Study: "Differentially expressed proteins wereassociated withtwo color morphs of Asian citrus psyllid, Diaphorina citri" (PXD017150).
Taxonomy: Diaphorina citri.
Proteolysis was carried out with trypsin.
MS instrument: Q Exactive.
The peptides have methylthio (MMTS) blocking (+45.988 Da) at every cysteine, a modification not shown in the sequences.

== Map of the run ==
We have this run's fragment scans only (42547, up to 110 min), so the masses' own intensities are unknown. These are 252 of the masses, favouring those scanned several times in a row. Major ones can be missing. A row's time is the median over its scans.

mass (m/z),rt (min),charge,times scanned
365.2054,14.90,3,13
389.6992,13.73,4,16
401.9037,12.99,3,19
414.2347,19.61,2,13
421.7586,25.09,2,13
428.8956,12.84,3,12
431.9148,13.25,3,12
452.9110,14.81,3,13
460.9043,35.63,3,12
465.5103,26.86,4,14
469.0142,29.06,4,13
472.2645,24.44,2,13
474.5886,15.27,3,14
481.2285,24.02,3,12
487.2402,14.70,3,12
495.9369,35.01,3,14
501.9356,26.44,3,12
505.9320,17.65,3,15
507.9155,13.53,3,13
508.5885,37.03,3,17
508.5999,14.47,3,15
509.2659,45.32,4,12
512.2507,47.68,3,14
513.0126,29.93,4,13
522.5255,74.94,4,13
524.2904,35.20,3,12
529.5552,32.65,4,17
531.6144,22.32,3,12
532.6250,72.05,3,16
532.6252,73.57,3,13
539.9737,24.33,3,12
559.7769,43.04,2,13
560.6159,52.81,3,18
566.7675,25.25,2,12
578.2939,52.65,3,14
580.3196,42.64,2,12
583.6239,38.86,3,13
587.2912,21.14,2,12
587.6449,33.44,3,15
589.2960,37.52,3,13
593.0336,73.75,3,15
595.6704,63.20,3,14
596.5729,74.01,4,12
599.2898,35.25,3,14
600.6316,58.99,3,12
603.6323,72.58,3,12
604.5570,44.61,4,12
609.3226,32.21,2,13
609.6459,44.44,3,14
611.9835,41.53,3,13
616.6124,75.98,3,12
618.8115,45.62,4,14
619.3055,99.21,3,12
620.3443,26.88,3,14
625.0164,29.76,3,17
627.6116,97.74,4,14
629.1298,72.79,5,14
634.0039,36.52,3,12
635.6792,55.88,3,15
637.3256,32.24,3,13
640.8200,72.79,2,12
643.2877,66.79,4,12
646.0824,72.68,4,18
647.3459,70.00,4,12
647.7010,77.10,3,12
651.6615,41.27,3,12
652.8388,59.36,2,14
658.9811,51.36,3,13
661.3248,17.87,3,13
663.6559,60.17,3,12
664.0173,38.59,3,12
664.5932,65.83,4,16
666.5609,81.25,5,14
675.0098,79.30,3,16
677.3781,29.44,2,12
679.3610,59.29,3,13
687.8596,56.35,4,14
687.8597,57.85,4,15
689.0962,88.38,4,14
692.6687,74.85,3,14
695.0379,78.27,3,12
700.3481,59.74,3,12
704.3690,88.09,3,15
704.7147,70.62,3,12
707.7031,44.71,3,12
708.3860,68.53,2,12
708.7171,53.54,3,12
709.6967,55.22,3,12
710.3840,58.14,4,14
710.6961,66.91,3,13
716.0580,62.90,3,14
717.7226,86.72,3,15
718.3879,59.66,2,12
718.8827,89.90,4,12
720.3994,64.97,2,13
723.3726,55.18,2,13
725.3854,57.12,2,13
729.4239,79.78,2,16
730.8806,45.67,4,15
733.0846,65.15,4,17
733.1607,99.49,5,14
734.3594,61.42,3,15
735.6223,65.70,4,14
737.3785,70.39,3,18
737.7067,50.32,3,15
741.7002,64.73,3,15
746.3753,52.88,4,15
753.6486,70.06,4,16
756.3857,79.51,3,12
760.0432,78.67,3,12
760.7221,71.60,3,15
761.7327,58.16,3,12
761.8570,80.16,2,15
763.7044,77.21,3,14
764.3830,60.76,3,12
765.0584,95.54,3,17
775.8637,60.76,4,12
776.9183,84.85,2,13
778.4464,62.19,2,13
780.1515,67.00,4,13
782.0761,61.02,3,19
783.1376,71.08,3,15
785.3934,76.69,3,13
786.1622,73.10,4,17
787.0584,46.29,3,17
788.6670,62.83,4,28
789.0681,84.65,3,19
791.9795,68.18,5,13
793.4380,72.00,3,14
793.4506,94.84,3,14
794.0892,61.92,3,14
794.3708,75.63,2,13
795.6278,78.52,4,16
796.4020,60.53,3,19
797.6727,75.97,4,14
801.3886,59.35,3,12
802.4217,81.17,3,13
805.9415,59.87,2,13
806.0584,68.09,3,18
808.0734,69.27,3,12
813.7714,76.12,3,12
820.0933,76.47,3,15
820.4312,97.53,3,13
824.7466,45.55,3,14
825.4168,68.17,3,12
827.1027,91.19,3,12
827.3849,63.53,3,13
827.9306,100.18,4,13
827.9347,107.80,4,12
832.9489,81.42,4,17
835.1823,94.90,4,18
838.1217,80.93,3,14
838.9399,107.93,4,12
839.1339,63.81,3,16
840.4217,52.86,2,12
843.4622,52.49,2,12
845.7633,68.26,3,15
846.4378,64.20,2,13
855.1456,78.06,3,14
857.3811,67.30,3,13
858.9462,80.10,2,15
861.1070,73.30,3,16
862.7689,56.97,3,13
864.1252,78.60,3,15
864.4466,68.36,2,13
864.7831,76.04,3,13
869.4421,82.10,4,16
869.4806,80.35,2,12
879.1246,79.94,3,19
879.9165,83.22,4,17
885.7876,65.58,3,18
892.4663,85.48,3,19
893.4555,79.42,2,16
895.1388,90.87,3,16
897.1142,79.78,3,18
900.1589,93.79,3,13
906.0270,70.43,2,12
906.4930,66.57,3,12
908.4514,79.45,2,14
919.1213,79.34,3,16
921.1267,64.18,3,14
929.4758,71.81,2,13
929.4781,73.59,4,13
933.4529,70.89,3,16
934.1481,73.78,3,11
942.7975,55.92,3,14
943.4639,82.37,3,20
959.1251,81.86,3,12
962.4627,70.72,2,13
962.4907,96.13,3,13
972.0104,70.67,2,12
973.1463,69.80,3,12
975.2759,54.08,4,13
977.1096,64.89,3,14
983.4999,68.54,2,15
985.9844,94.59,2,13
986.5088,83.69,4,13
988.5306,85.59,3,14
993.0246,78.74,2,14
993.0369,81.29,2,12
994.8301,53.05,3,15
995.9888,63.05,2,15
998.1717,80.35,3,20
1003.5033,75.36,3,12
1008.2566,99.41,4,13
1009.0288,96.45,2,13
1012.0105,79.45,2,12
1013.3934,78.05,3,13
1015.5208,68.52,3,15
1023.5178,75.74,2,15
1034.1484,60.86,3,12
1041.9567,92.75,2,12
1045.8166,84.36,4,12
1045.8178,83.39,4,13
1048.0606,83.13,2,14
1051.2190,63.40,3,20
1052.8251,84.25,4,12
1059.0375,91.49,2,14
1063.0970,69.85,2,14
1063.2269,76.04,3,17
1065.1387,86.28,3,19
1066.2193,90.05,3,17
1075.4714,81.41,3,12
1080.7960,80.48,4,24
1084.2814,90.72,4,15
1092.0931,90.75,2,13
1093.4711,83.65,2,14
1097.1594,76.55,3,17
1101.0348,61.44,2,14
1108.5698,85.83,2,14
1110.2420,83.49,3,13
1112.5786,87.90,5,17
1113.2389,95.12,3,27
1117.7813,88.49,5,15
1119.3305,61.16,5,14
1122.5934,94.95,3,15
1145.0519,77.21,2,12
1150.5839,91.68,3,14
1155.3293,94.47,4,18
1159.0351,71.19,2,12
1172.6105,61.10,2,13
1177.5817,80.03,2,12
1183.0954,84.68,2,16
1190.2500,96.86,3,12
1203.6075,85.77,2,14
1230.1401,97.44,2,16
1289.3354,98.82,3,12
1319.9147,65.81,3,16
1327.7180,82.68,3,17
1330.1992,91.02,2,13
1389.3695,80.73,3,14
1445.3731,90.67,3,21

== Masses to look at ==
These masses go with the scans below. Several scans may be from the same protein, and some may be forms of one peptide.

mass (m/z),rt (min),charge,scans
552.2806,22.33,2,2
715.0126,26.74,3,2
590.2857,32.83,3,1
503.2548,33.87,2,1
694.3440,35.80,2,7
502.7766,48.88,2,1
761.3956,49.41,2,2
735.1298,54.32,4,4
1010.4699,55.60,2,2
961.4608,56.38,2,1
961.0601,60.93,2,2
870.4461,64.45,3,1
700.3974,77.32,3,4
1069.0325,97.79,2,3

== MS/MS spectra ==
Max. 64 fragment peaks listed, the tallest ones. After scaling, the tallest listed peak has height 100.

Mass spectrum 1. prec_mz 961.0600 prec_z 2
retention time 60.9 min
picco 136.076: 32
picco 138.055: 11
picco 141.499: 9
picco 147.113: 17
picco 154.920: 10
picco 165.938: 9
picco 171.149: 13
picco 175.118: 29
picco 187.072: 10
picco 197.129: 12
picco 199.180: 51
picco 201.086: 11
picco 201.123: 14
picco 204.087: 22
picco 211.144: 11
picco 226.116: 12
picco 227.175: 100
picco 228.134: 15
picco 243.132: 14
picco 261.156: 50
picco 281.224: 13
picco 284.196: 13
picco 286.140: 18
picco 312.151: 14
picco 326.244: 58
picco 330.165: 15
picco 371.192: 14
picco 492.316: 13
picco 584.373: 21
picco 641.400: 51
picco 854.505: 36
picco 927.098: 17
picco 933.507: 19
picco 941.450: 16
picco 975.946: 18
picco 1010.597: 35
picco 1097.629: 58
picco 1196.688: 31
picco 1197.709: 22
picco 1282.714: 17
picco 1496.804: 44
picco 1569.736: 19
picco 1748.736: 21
Peak annotations: y1 +K at 147.113, y2 +N at 261.156, y5 +PLI at 584.373, y6 +G at 641.400, y8 +NV at 854.505, y10 +GV at 1010.597, y11 +S at 1097.629, y12 +V at 1196.688, y16 at 1496.804, b2 +LL at 227.175, b3 +V at 326.244, a2 at 199.180, int PL at 211.144, int IN at 228.134, int VVGD at 371.192
Possible identities:
1) LLVVGDGAVSGVNVGPLINK, 99%

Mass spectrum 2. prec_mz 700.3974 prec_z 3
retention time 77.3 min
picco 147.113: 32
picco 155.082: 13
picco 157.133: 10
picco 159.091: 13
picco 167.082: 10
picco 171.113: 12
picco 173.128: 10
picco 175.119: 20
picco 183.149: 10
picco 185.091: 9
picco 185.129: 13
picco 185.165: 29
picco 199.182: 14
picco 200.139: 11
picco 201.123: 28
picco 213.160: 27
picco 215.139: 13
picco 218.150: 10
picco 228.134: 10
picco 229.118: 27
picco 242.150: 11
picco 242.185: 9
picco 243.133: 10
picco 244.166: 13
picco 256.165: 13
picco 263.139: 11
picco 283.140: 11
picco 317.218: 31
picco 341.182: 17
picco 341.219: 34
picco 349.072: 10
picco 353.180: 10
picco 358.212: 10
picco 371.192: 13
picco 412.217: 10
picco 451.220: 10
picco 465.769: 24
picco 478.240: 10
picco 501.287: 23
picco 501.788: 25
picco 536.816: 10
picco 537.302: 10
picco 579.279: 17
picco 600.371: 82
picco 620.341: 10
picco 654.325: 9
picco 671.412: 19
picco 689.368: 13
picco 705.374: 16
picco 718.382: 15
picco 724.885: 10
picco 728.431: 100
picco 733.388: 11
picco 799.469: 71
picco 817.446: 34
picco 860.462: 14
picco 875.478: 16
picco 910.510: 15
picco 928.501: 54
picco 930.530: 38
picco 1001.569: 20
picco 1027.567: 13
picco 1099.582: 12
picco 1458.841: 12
Peak annotations: y1 +K at 147.113, y3 +GI at 317.218, y6 +PSV at 600.371, y7 +A at 671.412, y8 +G at 728.431, y9 +A at 799.469, b2 +LV at 213.160, b3 +Q at 341.219, b7 at 817.446, b8 +L at 930.530, b9 +A at 1001.569, y2-H2O at 242.185, a2 at 185.165, int AL-CO at 157.133, int PS-H2O at 167.082, int AV at 171.113, int PS at 185.091, int AL at 185.129, int VQ-CO at 200.139, int VE-CO at 201.123, int IE-CO at 215.139, int VQ at 228.134, int VE at 229.118, int QI at 242.150, int IE at 243.133, int ALA at 256.165, int PSVG at 341.182, int QIE-H2O at 353.180, int QIE at 371.192
Possible identities:
1) LVQIEYALAAVEAGAPSVGIK, 99%

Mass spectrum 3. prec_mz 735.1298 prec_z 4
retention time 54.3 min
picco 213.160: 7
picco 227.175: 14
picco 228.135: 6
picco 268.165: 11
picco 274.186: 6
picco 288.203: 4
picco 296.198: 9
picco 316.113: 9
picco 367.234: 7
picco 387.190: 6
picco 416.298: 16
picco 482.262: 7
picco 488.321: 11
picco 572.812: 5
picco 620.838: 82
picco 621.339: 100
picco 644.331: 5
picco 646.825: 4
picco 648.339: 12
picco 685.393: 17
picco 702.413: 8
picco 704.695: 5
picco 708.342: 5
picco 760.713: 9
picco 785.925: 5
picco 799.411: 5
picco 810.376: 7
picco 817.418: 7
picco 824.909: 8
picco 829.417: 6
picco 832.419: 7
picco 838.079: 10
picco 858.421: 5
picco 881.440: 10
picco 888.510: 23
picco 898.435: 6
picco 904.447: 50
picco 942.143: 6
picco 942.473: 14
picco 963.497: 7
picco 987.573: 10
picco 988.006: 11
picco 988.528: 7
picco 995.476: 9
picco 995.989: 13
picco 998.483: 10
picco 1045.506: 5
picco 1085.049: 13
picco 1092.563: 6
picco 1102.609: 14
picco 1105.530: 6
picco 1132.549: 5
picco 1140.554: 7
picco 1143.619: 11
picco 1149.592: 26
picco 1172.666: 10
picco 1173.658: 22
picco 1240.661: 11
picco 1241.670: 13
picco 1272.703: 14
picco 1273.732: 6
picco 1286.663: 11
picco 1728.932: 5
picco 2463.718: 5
Peak annotations: y2 +LR at 288.203, y3 +K at 416.298, y9 at 1092.563, y10 +G at 1149.592, y11 +H at 1286.663, y14++ +TNF at 824.909, y17++ +NVL at 988.006, y18+++ +H at 704.695, y19++ +G at 1085.049, y21+++ +VQ at 799.411, y24+++ +AED at 904.447, y25+++ +I at 942.143, b2 +LI at 227.175, b9 at 963.497, y20-NH3++ at 1140.554, b15-H2O++ at 817.418, int AED at 316.113, y25+++ isotope at 942.473
Possible identities:
1) LIAEDVQGHNVLTNFHGMDLTTDKLR, 99%

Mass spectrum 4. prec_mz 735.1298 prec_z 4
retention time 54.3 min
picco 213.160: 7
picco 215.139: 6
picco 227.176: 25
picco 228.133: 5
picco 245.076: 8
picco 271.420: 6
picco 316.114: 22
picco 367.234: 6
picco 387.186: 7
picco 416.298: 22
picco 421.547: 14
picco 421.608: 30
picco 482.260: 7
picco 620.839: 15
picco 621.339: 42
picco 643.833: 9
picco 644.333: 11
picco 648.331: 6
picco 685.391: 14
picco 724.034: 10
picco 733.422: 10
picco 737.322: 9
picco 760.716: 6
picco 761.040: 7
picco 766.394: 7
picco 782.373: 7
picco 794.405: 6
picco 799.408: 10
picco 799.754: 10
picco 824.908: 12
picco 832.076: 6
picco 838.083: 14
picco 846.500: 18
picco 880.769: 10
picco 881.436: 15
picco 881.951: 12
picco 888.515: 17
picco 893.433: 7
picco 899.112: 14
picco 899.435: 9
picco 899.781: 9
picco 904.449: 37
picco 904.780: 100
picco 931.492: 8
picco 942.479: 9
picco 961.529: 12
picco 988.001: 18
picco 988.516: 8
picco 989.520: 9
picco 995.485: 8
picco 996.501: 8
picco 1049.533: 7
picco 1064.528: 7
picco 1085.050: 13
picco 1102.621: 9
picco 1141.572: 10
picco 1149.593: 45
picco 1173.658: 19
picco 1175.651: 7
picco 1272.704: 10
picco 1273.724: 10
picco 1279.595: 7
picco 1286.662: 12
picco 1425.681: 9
The same precursor as scan 3 and at about the same time. Shared peaks include that scan's y3, y10, y11, y14++, y17++, y19++, y21+++ and y24+++.
Peak annotations: y3 +KLR at 416.298, y6 +TTD at 733.422, y7 +L at 846.500, y8 +D at 961.529, y10 +GM at 1149.593, y11 +H at 1286.662, y11++ at 643.833, y14++ +TNF at 824.908, y15++ +L at 881.436, y17++ +NV at 988.001, y19++ +GH at 1085.050, y20+++ +Q at 766.394, y21+++ +V at 799.408, y23+++ +ED at 880.769, y24+++ +A at 904.449, b2 +LI at 227.176, int AED at 316.114, y11++ isotope at 644.333, y24+++ isotope at 904.780
Possible identities:
1) LIAEDVQGHNVLTNFHGMDLTTDKLR, 99%

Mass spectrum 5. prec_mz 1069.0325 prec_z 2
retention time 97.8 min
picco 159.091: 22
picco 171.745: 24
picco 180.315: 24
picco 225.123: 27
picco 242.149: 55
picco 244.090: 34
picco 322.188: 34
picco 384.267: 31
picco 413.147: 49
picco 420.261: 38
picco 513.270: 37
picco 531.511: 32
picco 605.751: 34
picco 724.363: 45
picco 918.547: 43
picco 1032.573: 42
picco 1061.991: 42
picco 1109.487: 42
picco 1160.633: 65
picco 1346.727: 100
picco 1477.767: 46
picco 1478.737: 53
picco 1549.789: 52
Peak annotations: y2 +FR at 322.188, y8 at 918.547, y9 +N at 1032.573, y10 +Q at 1160.633, y11 +W at 1346.727, y12 +M at 1477.767, b2 +LQ at 242.149, b2-NH3 at 225.123, immonium W at 159.091
Possible identities:
1) LQDTMAMWQNLLDLAAFR, 90%

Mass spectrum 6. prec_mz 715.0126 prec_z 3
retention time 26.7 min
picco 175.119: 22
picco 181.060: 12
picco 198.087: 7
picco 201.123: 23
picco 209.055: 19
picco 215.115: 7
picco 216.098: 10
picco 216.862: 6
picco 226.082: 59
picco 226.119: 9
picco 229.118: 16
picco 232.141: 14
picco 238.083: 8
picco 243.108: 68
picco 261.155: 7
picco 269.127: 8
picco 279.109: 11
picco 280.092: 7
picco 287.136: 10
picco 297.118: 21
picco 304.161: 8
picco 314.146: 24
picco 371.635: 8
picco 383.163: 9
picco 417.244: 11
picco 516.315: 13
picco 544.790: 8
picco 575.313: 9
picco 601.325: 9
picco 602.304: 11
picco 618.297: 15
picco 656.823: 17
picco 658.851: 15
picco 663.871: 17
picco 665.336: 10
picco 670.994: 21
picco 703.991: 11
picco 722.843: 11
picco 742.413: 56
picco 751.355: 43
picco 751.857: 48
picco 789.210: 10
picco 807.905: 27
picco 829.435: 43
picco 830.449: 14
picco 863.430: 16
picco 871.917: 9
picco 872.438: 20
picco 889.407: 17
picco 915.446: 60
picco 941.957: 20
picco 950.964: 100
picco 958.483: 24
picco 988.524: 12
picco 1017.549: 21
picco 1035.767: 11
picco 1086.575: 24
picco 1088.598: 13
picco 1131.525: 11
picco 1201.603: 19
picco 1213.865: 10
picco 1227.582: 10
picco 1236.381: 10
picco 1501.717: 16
Peak annotations: y1 +R at 175.119, y2 +E at 304.161, y3 +L at 417.244, y4 +V at 516.315, y6 +PE at 742.413, y7 +S at 829.435, y8 +E at 958.483, y9 +K at 1086.575, y10 +D at 1201.603, y11++ +Q at 665.336, y12++ +D at 722.843, y13 +G at 1501.717, y13++ at 751.355, y14++ +L at 807.905, y16++ +SQ at 915.446, y17++ +A at 950.964, b2 +NQ at 243.108, b3 +A at 314.146, y2-NH3 at 287.136, y11-NH3++ at 656.823, y17-H2O++ at 941.957, b2-NH3 at 226.082, b3-NH3 at 297.118, b4-H2O at 383.163, a2 at 215.115, int SQ-H2O at 198.087, int EV-CO at 201.123, int SQ at 216.098, int EV at 229.118, y13++ isotope at 751.857
Possible identities:
1) NQASQLGDQDKESPEVLER, 99%

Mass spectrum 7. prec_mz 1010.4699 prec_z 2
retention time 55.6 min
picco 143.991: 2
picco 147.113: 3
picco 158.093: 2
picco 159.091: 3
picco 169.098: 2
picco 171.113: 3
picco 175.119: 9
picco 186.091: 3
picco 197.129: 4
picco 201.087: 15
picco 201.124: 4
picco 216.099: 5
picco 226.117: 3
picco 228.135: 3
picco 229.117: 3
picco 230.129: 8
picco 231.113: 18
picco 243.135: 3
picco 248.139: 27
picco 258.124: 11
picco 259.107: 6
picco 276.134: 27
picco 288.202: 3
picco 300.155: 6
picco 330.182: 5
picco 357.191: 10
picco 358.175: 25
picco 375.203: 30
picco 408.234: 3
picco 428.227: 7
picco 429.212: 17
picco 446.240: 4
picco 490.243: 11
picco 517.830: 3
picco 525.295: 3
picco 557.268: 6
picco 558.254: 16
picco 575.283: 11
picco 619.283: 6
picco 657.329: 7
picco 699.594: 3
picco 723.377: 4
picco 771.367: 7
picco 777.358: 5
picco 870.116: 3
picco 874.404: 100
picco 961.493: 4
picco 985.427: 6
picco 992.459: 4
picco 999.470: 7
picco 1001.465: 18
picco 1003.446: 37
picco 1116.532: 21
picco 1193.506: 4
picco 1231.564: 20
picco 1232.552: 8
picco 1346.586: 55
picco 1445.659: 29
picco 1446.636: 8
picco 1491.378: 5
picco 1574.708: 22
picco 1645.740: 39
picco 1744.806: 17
Peak annotations: y1 +R at 175.119, y3 +WE at 490.243, y4 +E at 619.283, y6 +GT at 777.358, y7 +P at 874.404, y8 +E at 1003.446, y9 +I at 1116.532, y10 +D at 1231.564, y11 +D at 1346.586, y12 +V at 1445.659, y13 +E at 1574.708, y14 +A at 1645.740, y15 +V at 1744.806, b2 +QF at 276.134, b3 +V at 375.203, b4 +A at 446.240, b5 +E at 575.283, y1-NH3 at 158.093, y8-H2O at 985.427, b2-H2O at 258.124, b2-NH3 at 259.107, b3-H2O at 357.191, b3-NH3 at 358.175, b4-H2O at 428.227, b4-NH3 at 429.212, b5-H2O at 557.268, b5-NH3 at 558.254, b6-NH3 at 657.329, b7-H2O at 771.367, b9-H2O at 999.470, a2 at 248.139, p-H2O++ at 1001.465, int VA at 171.113, int AE at 201.087, int EV-CO at 201.124, int EV at 229.117, int IE at 243.135, int VAE at 300.155, immonium W at 159.091
Possible identities:
1) QFVAEVDDIEPGTEWER, 99%

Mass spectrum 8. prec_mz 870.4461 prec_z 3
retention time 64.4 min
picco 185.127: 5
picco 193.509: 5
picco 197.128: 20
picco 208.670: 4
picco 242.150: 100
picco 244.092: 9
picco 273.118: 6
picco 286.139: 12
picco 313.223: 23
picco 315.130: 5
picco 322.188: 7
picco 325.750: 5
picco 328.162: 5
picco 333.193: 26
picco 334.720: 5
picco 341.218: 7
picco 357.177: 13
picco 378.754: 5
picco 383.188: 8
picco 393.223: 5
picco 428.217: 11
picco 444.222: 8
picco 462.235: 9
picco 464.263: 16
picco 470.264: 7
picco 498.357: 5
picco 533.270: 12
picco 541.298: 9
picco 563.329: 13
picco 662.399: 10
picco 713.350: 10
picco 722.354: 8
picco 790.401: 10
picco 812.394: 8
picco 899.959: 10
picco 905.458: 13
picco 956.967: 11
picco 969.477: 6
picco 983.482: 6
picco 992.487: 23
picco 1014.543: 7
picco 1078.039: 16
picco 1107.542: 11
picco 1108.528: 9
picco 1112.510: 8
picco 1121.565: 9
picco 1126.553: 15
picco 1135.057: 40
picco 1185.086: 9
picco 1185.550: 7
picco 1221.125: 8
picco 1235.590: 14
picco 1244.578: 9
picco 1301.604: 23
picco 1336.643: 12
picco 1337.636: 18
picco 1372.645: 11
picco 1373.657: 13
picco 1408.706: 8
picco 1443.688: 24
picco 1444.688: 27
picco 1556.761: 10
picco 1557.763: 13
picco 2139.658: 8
Peak annotations: y2 +WK at 333.193, y3 +E at 462.235, y4 +A at 533.270, y8 at 905.458, y10 +SD at 1107.542, y11 +H at 1244.578, y12 +G at 1301.604, y13 +A at 1372.645, y14 +A at 1443.688, y14++ at 722.354, y15 +I at 1556.761, y18++ +DQL at 956.967, y19++ +A at 992.487, y22++ +N(+0.98)GI at 1135.057, b3 +VAA at 242.150, b4 +V at 341.218, y3-H2O at 444.222, y14-H2O++ at 713.350, y19-H2O++ at 983.482, y22-NH3++ at 1126.553, a4 at 313.223, int IA at 185.127, int DQ at 244.092, int AVN(+0.98) at 286.139, int ADQ at 315.130, int DQL at 357.177, y13 isotope at 1373.657, y14 isotope at 1444.688, y15 isotope at 1557.763
Possible identities:
1) VAAVN(+0.98)GIADQLIAAGHSDSATIAEWK, 90%

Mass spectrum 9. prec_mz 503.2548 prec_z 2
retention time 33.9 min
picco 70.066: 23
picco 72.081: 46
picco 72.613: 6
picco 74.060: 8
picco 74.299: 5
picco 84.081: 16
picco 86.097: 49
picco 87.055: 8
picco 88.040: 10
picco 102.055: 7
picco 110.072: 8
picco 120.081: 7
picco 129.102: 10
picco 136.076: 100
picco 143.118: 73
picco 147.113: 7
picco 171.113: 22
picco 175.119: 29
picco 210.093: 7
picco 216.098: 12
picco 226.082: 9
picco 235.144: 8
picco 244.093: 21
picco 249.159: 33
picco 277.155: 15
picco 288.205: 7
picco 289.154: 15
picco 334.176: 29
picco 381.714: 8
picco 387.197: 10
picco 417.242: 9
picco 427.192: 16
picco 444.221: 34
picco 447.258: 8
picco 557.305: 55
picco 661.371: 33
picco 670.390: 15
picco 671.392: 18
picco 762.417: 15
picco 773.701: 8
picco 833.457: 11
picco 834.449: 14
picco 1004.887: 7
Peak annotations: y1 +R at 175.119, y2 +L at 288.205, y3 +E at 417.242, y5 +PF at 661.371, y6 +T at 762.417, y6++ at 381.714, b2 +NE at 244.093, b2-H2O at 226.082, a1 at 87.055, a2 at 216.098, immonium P at 70.066, immonium T at 74.060, immonium L/I at 86.097, immonium E at 102.055, immonium F at 120.081
Possible identities:
1) NETPFELR, 99%

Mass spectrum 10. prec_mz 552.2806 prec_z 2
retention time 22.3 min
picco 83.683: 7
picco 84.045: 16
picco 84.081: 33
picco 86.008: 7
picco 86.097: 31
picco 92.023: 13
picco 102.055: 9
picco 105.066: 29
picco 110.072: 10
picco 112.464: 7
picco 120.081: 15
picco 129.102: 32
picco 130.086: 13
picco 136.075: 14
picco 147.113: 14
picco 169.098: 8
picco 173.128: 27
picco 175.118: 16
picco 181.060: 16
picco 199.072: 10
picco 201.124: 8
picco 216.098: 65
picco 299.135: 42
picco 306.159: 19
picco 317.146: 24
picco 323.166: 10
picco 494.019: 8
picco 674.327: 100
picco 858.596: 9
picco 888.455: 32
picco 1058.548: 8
Peak annotations: y1 +R at 175.118, y2 +M at 306.159, y6 at 674.327, y8 +TL at 888.455, b2 +SQ at 216.098, b3 +T at 317.146, b2-NH3 at 199.072, b3-H2O at 299.135, int PA at 169.098, immonium E-H2O at 84.045, immonium L/I at 86.097, immonium E at 102.055
Possible identities:
1) SQTLPAAEMR, 99%

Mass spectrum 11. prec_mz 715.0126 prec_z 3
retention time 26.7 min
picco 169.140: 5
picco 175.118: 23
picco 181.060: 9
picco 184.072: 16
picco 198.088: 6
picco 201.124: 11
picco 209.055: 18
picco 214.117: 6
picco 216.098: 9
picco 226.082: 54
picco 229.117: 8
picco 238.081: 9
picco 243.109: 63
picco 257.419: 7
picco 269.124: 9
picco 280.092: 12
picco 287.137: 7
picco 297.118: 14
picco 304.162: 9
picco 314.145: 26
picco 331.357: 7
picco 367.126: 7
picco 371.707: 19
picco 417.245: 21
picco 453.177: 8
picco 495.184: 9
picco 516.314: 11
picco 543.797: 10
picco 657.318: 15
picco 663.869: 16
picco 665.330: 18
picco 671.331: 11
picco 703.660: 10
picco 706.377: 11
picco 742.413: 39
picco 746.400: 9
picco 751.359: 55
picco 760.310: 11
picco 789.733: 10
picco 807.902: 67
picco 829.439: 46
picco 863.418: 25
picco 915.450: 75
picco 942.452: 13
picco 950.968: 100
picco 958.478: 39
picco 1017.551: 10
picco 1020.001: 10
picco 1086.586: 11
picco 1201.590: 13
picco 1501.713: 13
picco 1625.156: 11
Same precursor as scan 6 and at about the same time. Recurring here: that scan's y9, y10, y11++, y13, y13++, y14++, y16++ and y17++.
Peak annotations: y1 +R at 175.118, y2 +E at 304.162, y3 +L at 417.245, y4 +V at 516.314, y6 +PE at 742.413, y6++ at 371.707, y7 +S at 829.439, y8 +E at 958.478, y9 +K at 1086.586, y9++ at 543.797, y10 +D at 1201.590, y11++ +Q at 665.330, y13 +GD at 1501.713, y13++ at 751.359, y14++ +L at 807.902, y16++ +SQ at 915.450, y17++ +A at 950.968, b2 +NQ at 243.109, b3 +A at 314.145, y2-NH3 at 287.137, y15-NH3++ at 863.418, y17-NH3++ at 942.452, b2-NH3 at 226.082, b3-NH3 at 297.118, int SQ-H2O at 198.088, int EV-CO at 201.124, int SQ at 216.098, int EV at 229.117
Possible identities:
1) NQASQLGDQDKESPEVLER, 99%

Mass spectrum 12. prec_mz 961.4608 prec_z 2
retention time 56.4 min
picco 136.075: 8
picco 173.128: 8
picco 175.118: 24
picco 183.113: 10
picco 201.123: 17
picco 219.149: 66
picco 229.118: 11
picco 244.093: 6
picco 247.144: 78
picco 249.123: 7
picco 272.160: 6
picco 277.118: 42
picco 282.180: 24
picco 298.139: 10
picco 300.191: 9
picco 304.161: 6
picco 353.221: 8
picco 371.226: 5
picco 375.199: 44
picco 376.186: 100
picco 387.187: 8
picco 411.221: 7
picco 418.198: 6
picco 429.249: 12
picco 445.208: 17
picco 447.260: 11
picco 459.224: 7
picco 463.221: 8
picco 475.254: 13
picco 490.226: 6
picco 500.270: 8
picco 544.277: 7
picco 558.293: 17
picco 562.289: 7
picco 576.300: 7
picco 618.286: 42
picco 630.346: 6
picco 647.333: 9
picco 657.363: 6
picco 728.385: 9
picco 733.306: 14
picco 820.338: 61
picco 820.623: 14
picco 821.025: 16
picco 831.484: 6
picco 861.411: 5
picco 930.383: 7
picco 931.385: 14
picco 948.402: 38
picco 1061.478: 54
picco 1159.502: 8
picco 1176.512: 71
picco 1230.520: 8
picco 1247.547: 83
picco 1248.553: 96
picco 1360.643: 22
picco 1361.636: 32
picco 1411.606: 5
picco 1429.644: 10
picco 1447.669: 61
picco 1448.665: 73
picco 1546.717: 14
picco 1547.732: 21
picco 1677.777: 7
Peak annotations: y1 +R at 175.118, y2 +E at 304.161, y3 +A at 375.199, y4 +D at 490.226, y5 +Q at 618.286, y6 +D at 733.306, y7 +S at 820.338, y8 +Q at 948.402, y9 +L at 1061.478, y10 +D at 1176.512, y11 +A at 1247.547, y12 +L at 1360.643, y13 +S at 1447.669, y14 +V at 1546.717, b2 +VF at 247.144, b3 +E at 376.186, b4 +V at 475.254, b5 +S at 562.289, b14 at 1547.732, y8-H2O at 930.383, y8-NH3 at 931.385, y10-NH3 at 1159.502, y11-NH3 at 1230.520, y13-H2O at 1429.644, b5-H2O at 544.277, b6-H2O at 657.363, b7-H2O at 728.385, a2 at 219.149, a4 at 447.260, int SL-CO at 173.128, int SL-H2O at 183.113, int SL at 201.123, int EV at 229.118, int DQ at 244.093, int FE-CO at 249.123, int SLA at 272.160, int FE at 277.118, int VSL-H2O at 282.180, int VSL at 300.191, int VSLA at 371.226, int SLAD at 387.187, int FEVS at 463.221, y11 isotope at 1248.553, y12 isotope at 1361.636, y13 isotope at 1448.665
Possible identities:
1) VFEVSLADLQSDQDAER, 99%

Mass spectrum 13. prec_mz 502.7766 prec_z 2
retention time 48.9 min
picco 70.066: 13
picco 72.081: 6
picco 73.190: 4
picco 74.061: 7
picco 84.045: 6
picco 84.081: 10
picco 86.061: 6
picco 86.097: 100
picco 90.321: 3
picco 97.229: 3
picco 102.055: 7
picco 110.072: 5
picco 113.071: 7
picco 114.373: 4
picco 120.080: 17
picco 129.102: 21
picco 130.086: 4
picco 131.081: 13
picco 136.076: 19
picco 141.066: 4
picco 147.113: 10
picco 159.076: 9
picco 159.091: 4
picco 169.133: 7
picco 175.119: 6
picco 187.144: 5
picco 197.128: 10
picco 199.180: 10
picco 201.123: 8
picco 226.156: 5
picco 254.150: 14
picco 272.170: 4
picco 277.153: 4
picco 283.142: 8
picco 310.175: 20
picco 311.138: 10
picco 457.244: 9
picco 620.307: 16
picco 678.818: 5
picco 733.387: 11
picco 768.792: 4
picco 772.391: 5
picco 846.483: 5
Peak annotations: y1 +K at 147.113, y2 +Y at 310.175, y3 +F at 457.244, y4 +Y at 620.307, y5 +L at 733.387, b2 +GT at 159.076, y1-H2O at 129.102, y1-NH3 at 130.086, b2-H2O at 141.066, b3-H2O at 254.150, a2 at 131.081, int LY at 277.153, int YF-CO at 283.142, int YF at 311.138, immonium T at 74.061, immonium K-NH3 at 84.081, immonium L/I at 86.097, immonium F at 120.080, immonium Y at 136.076
Possible identities:
1) GTLLYFYK, 99%

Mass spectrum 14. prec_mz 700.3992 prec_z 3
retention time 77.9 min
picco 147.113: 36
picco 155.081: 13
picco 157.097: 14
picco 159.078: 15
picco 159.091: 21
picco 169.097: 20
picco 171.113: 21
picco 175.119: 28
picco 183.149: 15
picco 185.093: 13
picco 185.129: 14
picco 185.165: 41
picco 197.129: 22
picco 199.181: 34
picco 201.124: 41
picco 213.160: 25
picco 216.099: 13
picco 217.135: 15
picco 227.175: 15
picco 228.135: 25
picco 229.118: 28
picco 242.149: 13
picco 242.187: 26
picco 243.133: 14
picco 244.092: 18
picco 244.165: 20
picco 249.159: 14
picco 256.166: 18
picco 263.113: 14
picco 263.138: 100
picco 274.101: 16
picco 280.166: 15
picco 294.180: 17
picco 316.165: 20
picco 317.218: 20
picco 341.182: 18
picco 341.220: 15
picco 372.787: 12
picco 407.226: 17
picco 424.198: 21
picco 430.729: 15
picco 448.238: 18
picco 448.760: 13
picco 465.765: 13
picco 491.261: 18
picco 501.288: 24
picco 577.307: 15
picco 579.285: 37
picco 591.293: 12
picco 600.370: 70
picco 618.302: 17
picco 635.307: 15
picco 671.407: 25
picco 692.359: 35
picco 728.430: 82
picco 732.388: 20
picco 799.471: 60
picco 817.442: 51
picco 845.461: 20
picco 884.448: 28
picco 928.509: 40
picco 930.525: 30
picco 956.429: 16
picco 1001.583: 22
Same precursor as scan 2. Recurring here: that scan's b7, b8, y1, y3, y6, y7, y8 and y9.
Peak annotations: y1 +K at 147.113, y3 +GI at 317.218, y6 +PSV at 600.370, y7 +A at 671.407, y8 +G at 728.430, y9 +A at 799.471, y10 +E at 928.509, b2 +LV at 213.160, b3 +Q at 341.220, b7 at 817.442, b8 +L at 930.525, y2-H2O at 242.187, a2 at 185.165, int AAV at 242.149, int ALA at 256.166, int PSVG at 341.182
Possible identities:
1) LVQIEYALAAVEAGAPSVGIK, 99%

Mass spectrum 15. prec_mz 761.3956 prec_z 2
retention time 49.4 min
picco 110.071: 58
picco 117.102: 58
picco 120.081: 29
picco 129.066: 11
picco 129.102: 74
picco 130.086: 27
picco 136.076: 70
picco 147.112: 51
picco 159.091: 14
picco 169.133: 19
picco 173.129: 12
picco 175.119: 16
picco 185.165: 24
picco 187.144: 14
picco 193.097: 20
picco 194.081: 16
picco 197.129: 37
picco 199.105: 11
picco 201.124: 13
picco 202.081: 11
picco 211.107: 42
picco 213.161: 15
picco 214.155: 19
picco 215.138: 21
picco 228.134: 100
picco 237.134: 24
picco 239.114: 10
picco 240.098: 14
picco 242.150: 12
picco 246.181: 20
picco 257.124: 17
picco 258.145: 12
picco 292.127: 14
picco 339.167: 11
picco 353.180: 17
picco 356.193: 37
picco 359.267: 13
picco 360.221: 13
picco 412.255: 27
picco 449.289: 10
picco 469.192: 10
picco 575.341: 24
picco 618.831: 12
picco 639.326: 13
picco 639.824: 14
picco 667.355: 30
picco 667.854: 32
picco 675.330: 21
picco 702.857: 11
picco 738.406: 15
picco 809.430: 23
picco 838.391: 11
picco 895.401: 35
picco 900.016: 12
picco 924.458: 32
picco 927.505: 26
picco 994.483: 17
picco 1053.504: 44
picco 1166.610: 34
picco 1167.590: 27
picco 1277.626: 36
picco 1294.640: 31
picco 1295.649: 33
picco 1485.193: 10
Peak annotations: y1 +K at 147.112, y2 +V at 246.181, y3 +L at 359.267, y5 +SE at 575.341, y6 +Y at 738.406, y7 +A at 809.430, y8 +D at 924.458, y9 +E at 1053.504, y10 +L at 1166.610, y11 +Q at 1294.640, b2 +VQ at 228.134, b3 +Q at 356.193, y1-H2O at 129.102, y1-NH3 at 130.086, y11-NH3 at 1277.626, y11-NH3++ at 639.326, y12-H2O++ at 702.857, b2-NH3 at 211.107, b3-NH3 at 339.167, int LV-CO at 185.165, int LV at 213.161, int QL-CO at 214.155, int QL at 242.150, int QQ at 257.124, immonium Y at 136.076, y11-NH3++ isotope at 639.824, y11 isotope at 1295.649
Possible identities:
1) VQQLEDAYSELVK, 99%

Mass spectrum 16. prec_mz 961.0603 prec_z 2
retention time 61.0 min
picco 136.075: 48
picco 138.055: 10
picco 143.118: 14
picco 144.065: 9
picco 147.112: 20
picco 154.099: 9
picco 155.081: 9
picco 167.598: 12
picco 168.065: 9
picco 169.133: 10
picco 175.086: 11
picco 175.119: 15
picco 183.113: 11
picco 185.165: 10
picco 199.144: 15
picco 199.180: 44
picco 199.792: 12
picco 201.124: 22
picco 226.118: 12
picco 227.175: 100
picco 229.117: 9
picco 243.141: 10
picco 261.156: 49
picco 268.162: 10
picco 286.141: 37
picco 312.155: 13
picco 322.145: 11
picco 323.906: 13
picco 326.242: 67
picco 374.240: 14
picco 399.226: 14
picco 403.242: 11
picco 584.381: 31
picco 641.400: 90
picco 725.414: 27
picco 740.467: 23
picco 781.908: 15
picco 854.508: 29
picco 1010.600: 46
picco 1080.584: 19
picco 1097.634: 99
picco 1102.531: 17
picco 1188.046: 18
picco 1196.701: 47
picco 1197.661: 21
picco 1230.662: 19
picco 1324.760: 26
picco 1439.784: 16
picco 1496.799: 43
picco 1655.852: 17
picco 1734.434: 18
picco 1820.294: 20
The same precursor as scan 1 and at about the same time. Recurring here: that scan's y2, y5, y6, y8, y10, y11, y12 and y16.
Peak annotations: y1 +K at 147.112, y2 +N at 261.156, y3 +I at 374.240, y5 +PL at 584.381, y6 +G at 641.400, y7 +V at 740.467, y8 +N at 854.508, y10 +GV at 1010.600, y11 +S at 1097.634, y12 +V at 1196.701, y14 +GA at 1324.760, y15 +D at 1439.784, y16 +G at 1496.799, b2 +LL at 227.175, b3 +V at 326.242, b8 at 725.414, a2 at 199.180, int GP at 155.081, int VV at 199.144
Possible identities:
1) LLVVGDGAVSGVNVGPLINK, 99%

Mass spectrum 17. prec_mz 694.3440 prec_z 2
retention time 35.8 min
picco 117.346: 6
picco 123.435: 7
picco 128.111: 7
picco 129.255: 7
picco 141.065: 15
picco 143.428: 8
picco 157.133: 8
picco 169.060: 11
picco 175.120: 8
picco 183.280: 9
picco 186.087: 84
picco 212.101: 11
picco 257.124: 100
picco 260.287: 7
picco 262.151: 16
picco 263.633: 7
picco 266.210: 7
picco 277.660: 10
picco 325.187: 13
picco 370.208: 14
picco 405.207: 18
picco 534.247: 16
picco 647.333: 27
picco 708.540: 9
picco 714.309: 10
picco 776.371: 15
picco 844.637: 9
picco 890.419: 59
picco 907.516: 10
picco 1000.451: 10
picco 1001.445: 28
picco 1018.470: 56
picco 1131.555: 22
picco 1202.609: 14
Peak annotations: no assignments
Possible identities: no reliable match

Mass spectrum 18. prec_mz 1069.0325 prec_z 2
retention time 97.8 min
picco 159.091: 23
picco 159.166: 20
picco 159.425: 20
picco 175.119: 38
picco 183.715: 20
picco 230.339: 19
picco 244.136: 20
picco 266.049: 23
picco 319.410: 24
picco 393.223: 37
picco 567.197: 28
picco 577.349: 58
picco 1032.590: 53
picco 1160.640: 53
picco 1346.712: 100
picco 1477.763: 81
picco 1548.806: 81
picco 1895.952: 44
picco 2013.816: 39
The same precursor as scan 5 and at about the same time. Recurring here: scan 5's y9, y10, y11 and y12.
Peak annotations: y1 +R at 175.119, y3 +AF at 393.223, y5 +LA at 577.349, y9 at 1032.590, y10 +Q at 1160.640, y11 +W at 1346.712, y12 +M at 1477.763, y13 +A at 1548.806, y16 +DTM at 1895.952, immonium W at 159.091
Possible identities:
1) LQDTMAMWQNLLDLAAFR, 99%

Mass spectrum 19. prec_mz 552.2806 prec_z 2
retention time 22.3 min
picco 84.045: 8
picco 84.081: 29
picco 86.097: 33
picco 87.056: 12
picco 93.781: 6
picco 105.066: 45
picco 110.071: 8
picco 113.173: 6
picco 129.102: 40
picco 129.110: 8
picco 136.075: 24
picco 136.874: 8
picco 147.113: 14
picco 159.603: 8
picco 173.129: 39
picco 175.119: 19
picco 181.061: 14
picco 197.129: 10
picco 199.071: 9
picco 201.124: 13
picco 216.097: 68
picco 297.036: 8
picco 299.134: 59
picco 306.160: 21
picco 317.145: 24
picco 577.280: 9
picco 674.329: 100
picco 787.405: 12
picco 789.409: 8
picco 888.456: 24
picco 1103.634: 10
Same precursor as scan 10 and at about the same time. Shared peaks include that scan's b2, b3, y1, y2, y6 and y8.
Peak annotations: y1 +R at 175.119, y2 +M at 306.160, y5 +AAE at 577.280, y6 +P at 674.329, y7 +L at 787.405, y8 +T at 888.456, b2 +SQ at 216.097, b3 +T at 317.145, b2-NH3 at 199.071, b3-H2O at 299.134, immonium E-H2O at 84.045, immonium L/I at 86.097
Possible identities:
1) SQTLPAAEMR, 99%

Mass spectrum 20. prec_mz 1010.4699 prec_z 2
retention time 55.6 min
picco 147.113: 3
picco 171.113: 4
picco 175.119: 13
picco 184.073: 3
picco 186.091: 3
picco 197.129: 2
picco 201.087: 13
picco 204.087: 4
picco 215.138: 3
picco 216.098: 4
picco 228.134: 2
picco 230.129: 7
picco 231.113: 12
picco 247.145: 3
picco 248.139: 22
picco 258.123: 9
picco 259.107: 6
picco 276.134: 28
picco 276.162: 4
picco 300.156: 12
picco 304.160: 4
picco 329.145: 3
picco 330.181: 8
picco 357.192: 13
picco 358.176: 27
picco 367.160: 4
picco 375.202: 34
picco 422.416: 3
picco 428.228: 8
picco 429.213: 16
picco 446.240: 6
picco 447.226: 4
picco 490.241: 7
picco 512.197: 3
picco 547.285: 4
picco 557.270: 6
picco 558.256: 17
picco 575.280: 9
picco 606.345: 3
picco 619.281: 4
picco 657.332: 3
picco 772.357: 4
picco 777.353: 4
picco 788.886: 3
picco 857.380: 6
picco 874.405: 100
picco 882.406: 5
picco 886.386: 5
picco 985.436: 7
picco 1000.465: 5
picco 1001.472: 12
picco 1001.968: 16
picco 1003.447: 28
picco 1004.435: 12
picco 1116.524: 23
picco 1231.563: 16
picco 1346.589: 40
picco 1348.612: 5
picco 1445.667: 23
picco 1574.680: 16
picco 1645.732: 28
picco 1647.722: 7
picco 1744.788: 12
Same precursor as scan 7 and at about the same time. Recurring here: that scan's y8, y9, y10, y11, y12, y13, y14 and y15.
Peak annotations: y1 +R at 175.119, y2 +E at 304.160, y3 +W at 490.241, y4 +E at 619.281, y6 +GT at 777.353, y7 +P at 874.405, y8 +E at 1003.447, y9 +I at 1116.524, y10 +D at 1231.563, y11 +D at 1346.589, y12 +V at 1445.667, y13 +E at 1574.680, y14 +A at 1645.732, y15 +V at 1744.788, b2 +QF at 276.134, b3 +V at 375.202, b4 +A at 446.240, b5 +E at 575.280, y7-NH3 at 857.380, y8-H2O at 985.436, b2-H2O at 258.123, b2-NH3 at 259.107, b3-H2O at 357.192, b3-NH3 at 358.176, b4-H2O at 428.228, b4-NH3 at 429.213, b5-H2O at 557.270, b5-NH3 at 558.256, b6-NH3 at 657.332, b7-NH3 at 772.357, b8-H2O at 886.386, b9-NH3 at 1000.465, a2 at 248.139, a5 at 547.285, p-H2O++ at 1001.472, p-NH3++ at 1001.968, int VA at 171.113, int AE at 201.087, int FV at 247.145, int VAE at 300.156, int FVAE at 447.226
Possible identities:
1) QFVAEVDDIEPGTEWER, 99%

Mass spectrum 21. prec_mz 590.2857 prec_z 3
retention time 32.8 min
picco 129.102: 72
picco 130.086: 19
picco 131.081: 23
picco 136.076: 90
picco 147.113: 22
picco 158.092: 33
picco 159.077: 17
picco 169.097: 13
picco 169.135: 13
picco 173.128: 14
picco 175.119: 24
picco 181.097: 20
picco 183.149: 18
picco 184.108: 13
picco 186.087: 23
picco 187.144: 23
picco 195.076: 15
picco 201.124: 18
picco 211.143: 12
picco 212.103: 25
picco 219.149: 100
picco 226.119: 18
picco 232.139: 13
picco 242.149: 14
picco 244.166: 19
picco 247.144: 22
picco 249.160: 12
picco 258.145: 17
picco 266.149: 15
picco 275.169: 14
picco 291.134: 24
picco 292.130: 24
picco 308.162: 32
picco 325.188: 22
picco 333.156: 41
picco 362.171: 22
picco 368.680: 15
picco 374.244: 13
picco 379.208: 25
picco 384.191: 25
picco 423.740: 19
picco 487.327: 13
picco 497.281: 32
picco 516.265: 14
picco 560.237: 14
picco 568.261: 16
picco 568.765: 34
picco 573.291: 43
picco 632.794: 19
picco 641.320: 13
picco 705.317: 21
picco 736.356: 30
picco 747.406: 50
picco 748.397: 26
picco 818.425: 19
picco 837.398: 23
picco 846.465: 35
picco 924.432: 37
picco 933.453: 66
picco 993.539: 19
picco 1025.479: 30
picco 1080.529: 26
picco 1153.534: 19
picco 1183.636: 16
Peak annotations: y1 +R at 175.119, y2 +G at 232.139, y3 +F at 379.208, y4 +H at 516.265, y5 +G at 573.291, y6 +Y at 736.356, y6++ at 368.680, y7 +T at 837.398, y8 +S at 924.432, y9 +T at 1025.479, y10 +Q at 1153.534, b2 +NP at 212.103, b3 +I at 325.188, y1-NH3 at 158.092, y10-H2O++ at 568.261, y10-NH3++ at 568.765, y11-NH3++ at 632.794, b2-NH3 at 195.076, b3-NH3 at 308.162, a2 at 184.108, immonium Y at 136.076
Possible identities:
1) NPIYQQTSTYGHFGR, 99%
Likely interfering peptide: VFDDSELVQK (2+, m/z 590.30): y1 at 147.113, b2 at 247.144, y2 at 275.169, b3 at 362.171, y4 at 487.327, y7 at 818.425, y8 at 933.453

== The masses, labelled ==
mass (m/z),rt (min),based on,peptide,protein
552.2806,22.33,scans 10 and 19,SQTLPAAEMR,Spectrin beta chain (A0A1S3CZ92)
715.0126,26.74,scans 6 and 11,NQASQLGDQDKESPEVLER,Spectrin beta chain (A0A1S3CZ92)
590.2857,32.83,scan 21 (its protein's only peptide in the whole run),NPIYQQTSTYGHFGR,S-adenosylmethionine synthase (A0A1S3D9I4) (rests on one peptide)
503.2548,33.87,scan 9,NETPFELR,Spectrin beta chain (A0A1S3CZ92)
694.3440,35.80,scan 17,not assigned,-
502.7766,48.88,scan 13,GTLLYFYK,Spectrin beta chain (A0A1S3CZ92)
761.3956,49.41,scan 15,VQQLEDAYSELVK,Spectrin beta chain (A0A1S3CZ92)
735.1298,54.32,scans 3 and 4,LIAEDVQGHNVLTNFHGMDLTTDKLR,Small ribosomal subunit protein eS1 (A0A3Q0JA89)
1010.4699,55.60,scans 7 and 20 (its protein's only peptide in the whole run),QFVAEVDDIEPGTEWER,60S ribosomal protein L21 (A0A3Q0JCW1) (rests on one peptide)
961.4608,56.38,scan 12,VFEVSLADLQSDQDAER,Small ribosomal subunit protein eS1 (A0A3Q0JA89)
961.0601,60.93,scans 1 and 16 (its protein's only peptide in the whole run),LLVVGDGAVSGVNVGPLINK,"Succinate-semialdehyde dehydrogenase, mitochondrial-like (A0A1S3D7U9) (rests on one peptide)"
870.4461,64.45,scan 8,VAAVN(+0.98)GIADQLIAAGHSDSATIAEWK,Spectrin beta chain (A0A1S3CZ92)
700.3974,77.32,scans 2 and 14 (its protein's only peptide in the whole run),LVQIEYALAAVEAGAPSVGIK,Proteasome subunit alpha type-2 (A0A1S3D6N8) (rests on one peptide)
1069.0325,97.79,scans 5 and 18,LQDTMAMWQNLLDLAAFR,Spectrin beta chain (A0A1S3CZ92)

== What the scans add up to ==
- Scans 3, 4 and 12: 2 peptides of Small ribosomal subunit protein eS1 (LOC103515015, A0A3Q0JA89). These scans cover residues 67-83 and 90-115 of its 274 residues.
- Scans 5, 6, 8, 9, 10, 11, 13, 15, 18 and 19: 7 peptides of Spectrin beta chain (LOC103507435, A0A1S3CZ92). These scans cover residues 613-625, 719-736, 805-823, 1758-1783, 2188-2195, 2210-2217 and 2277-2286 of its 2301 residues.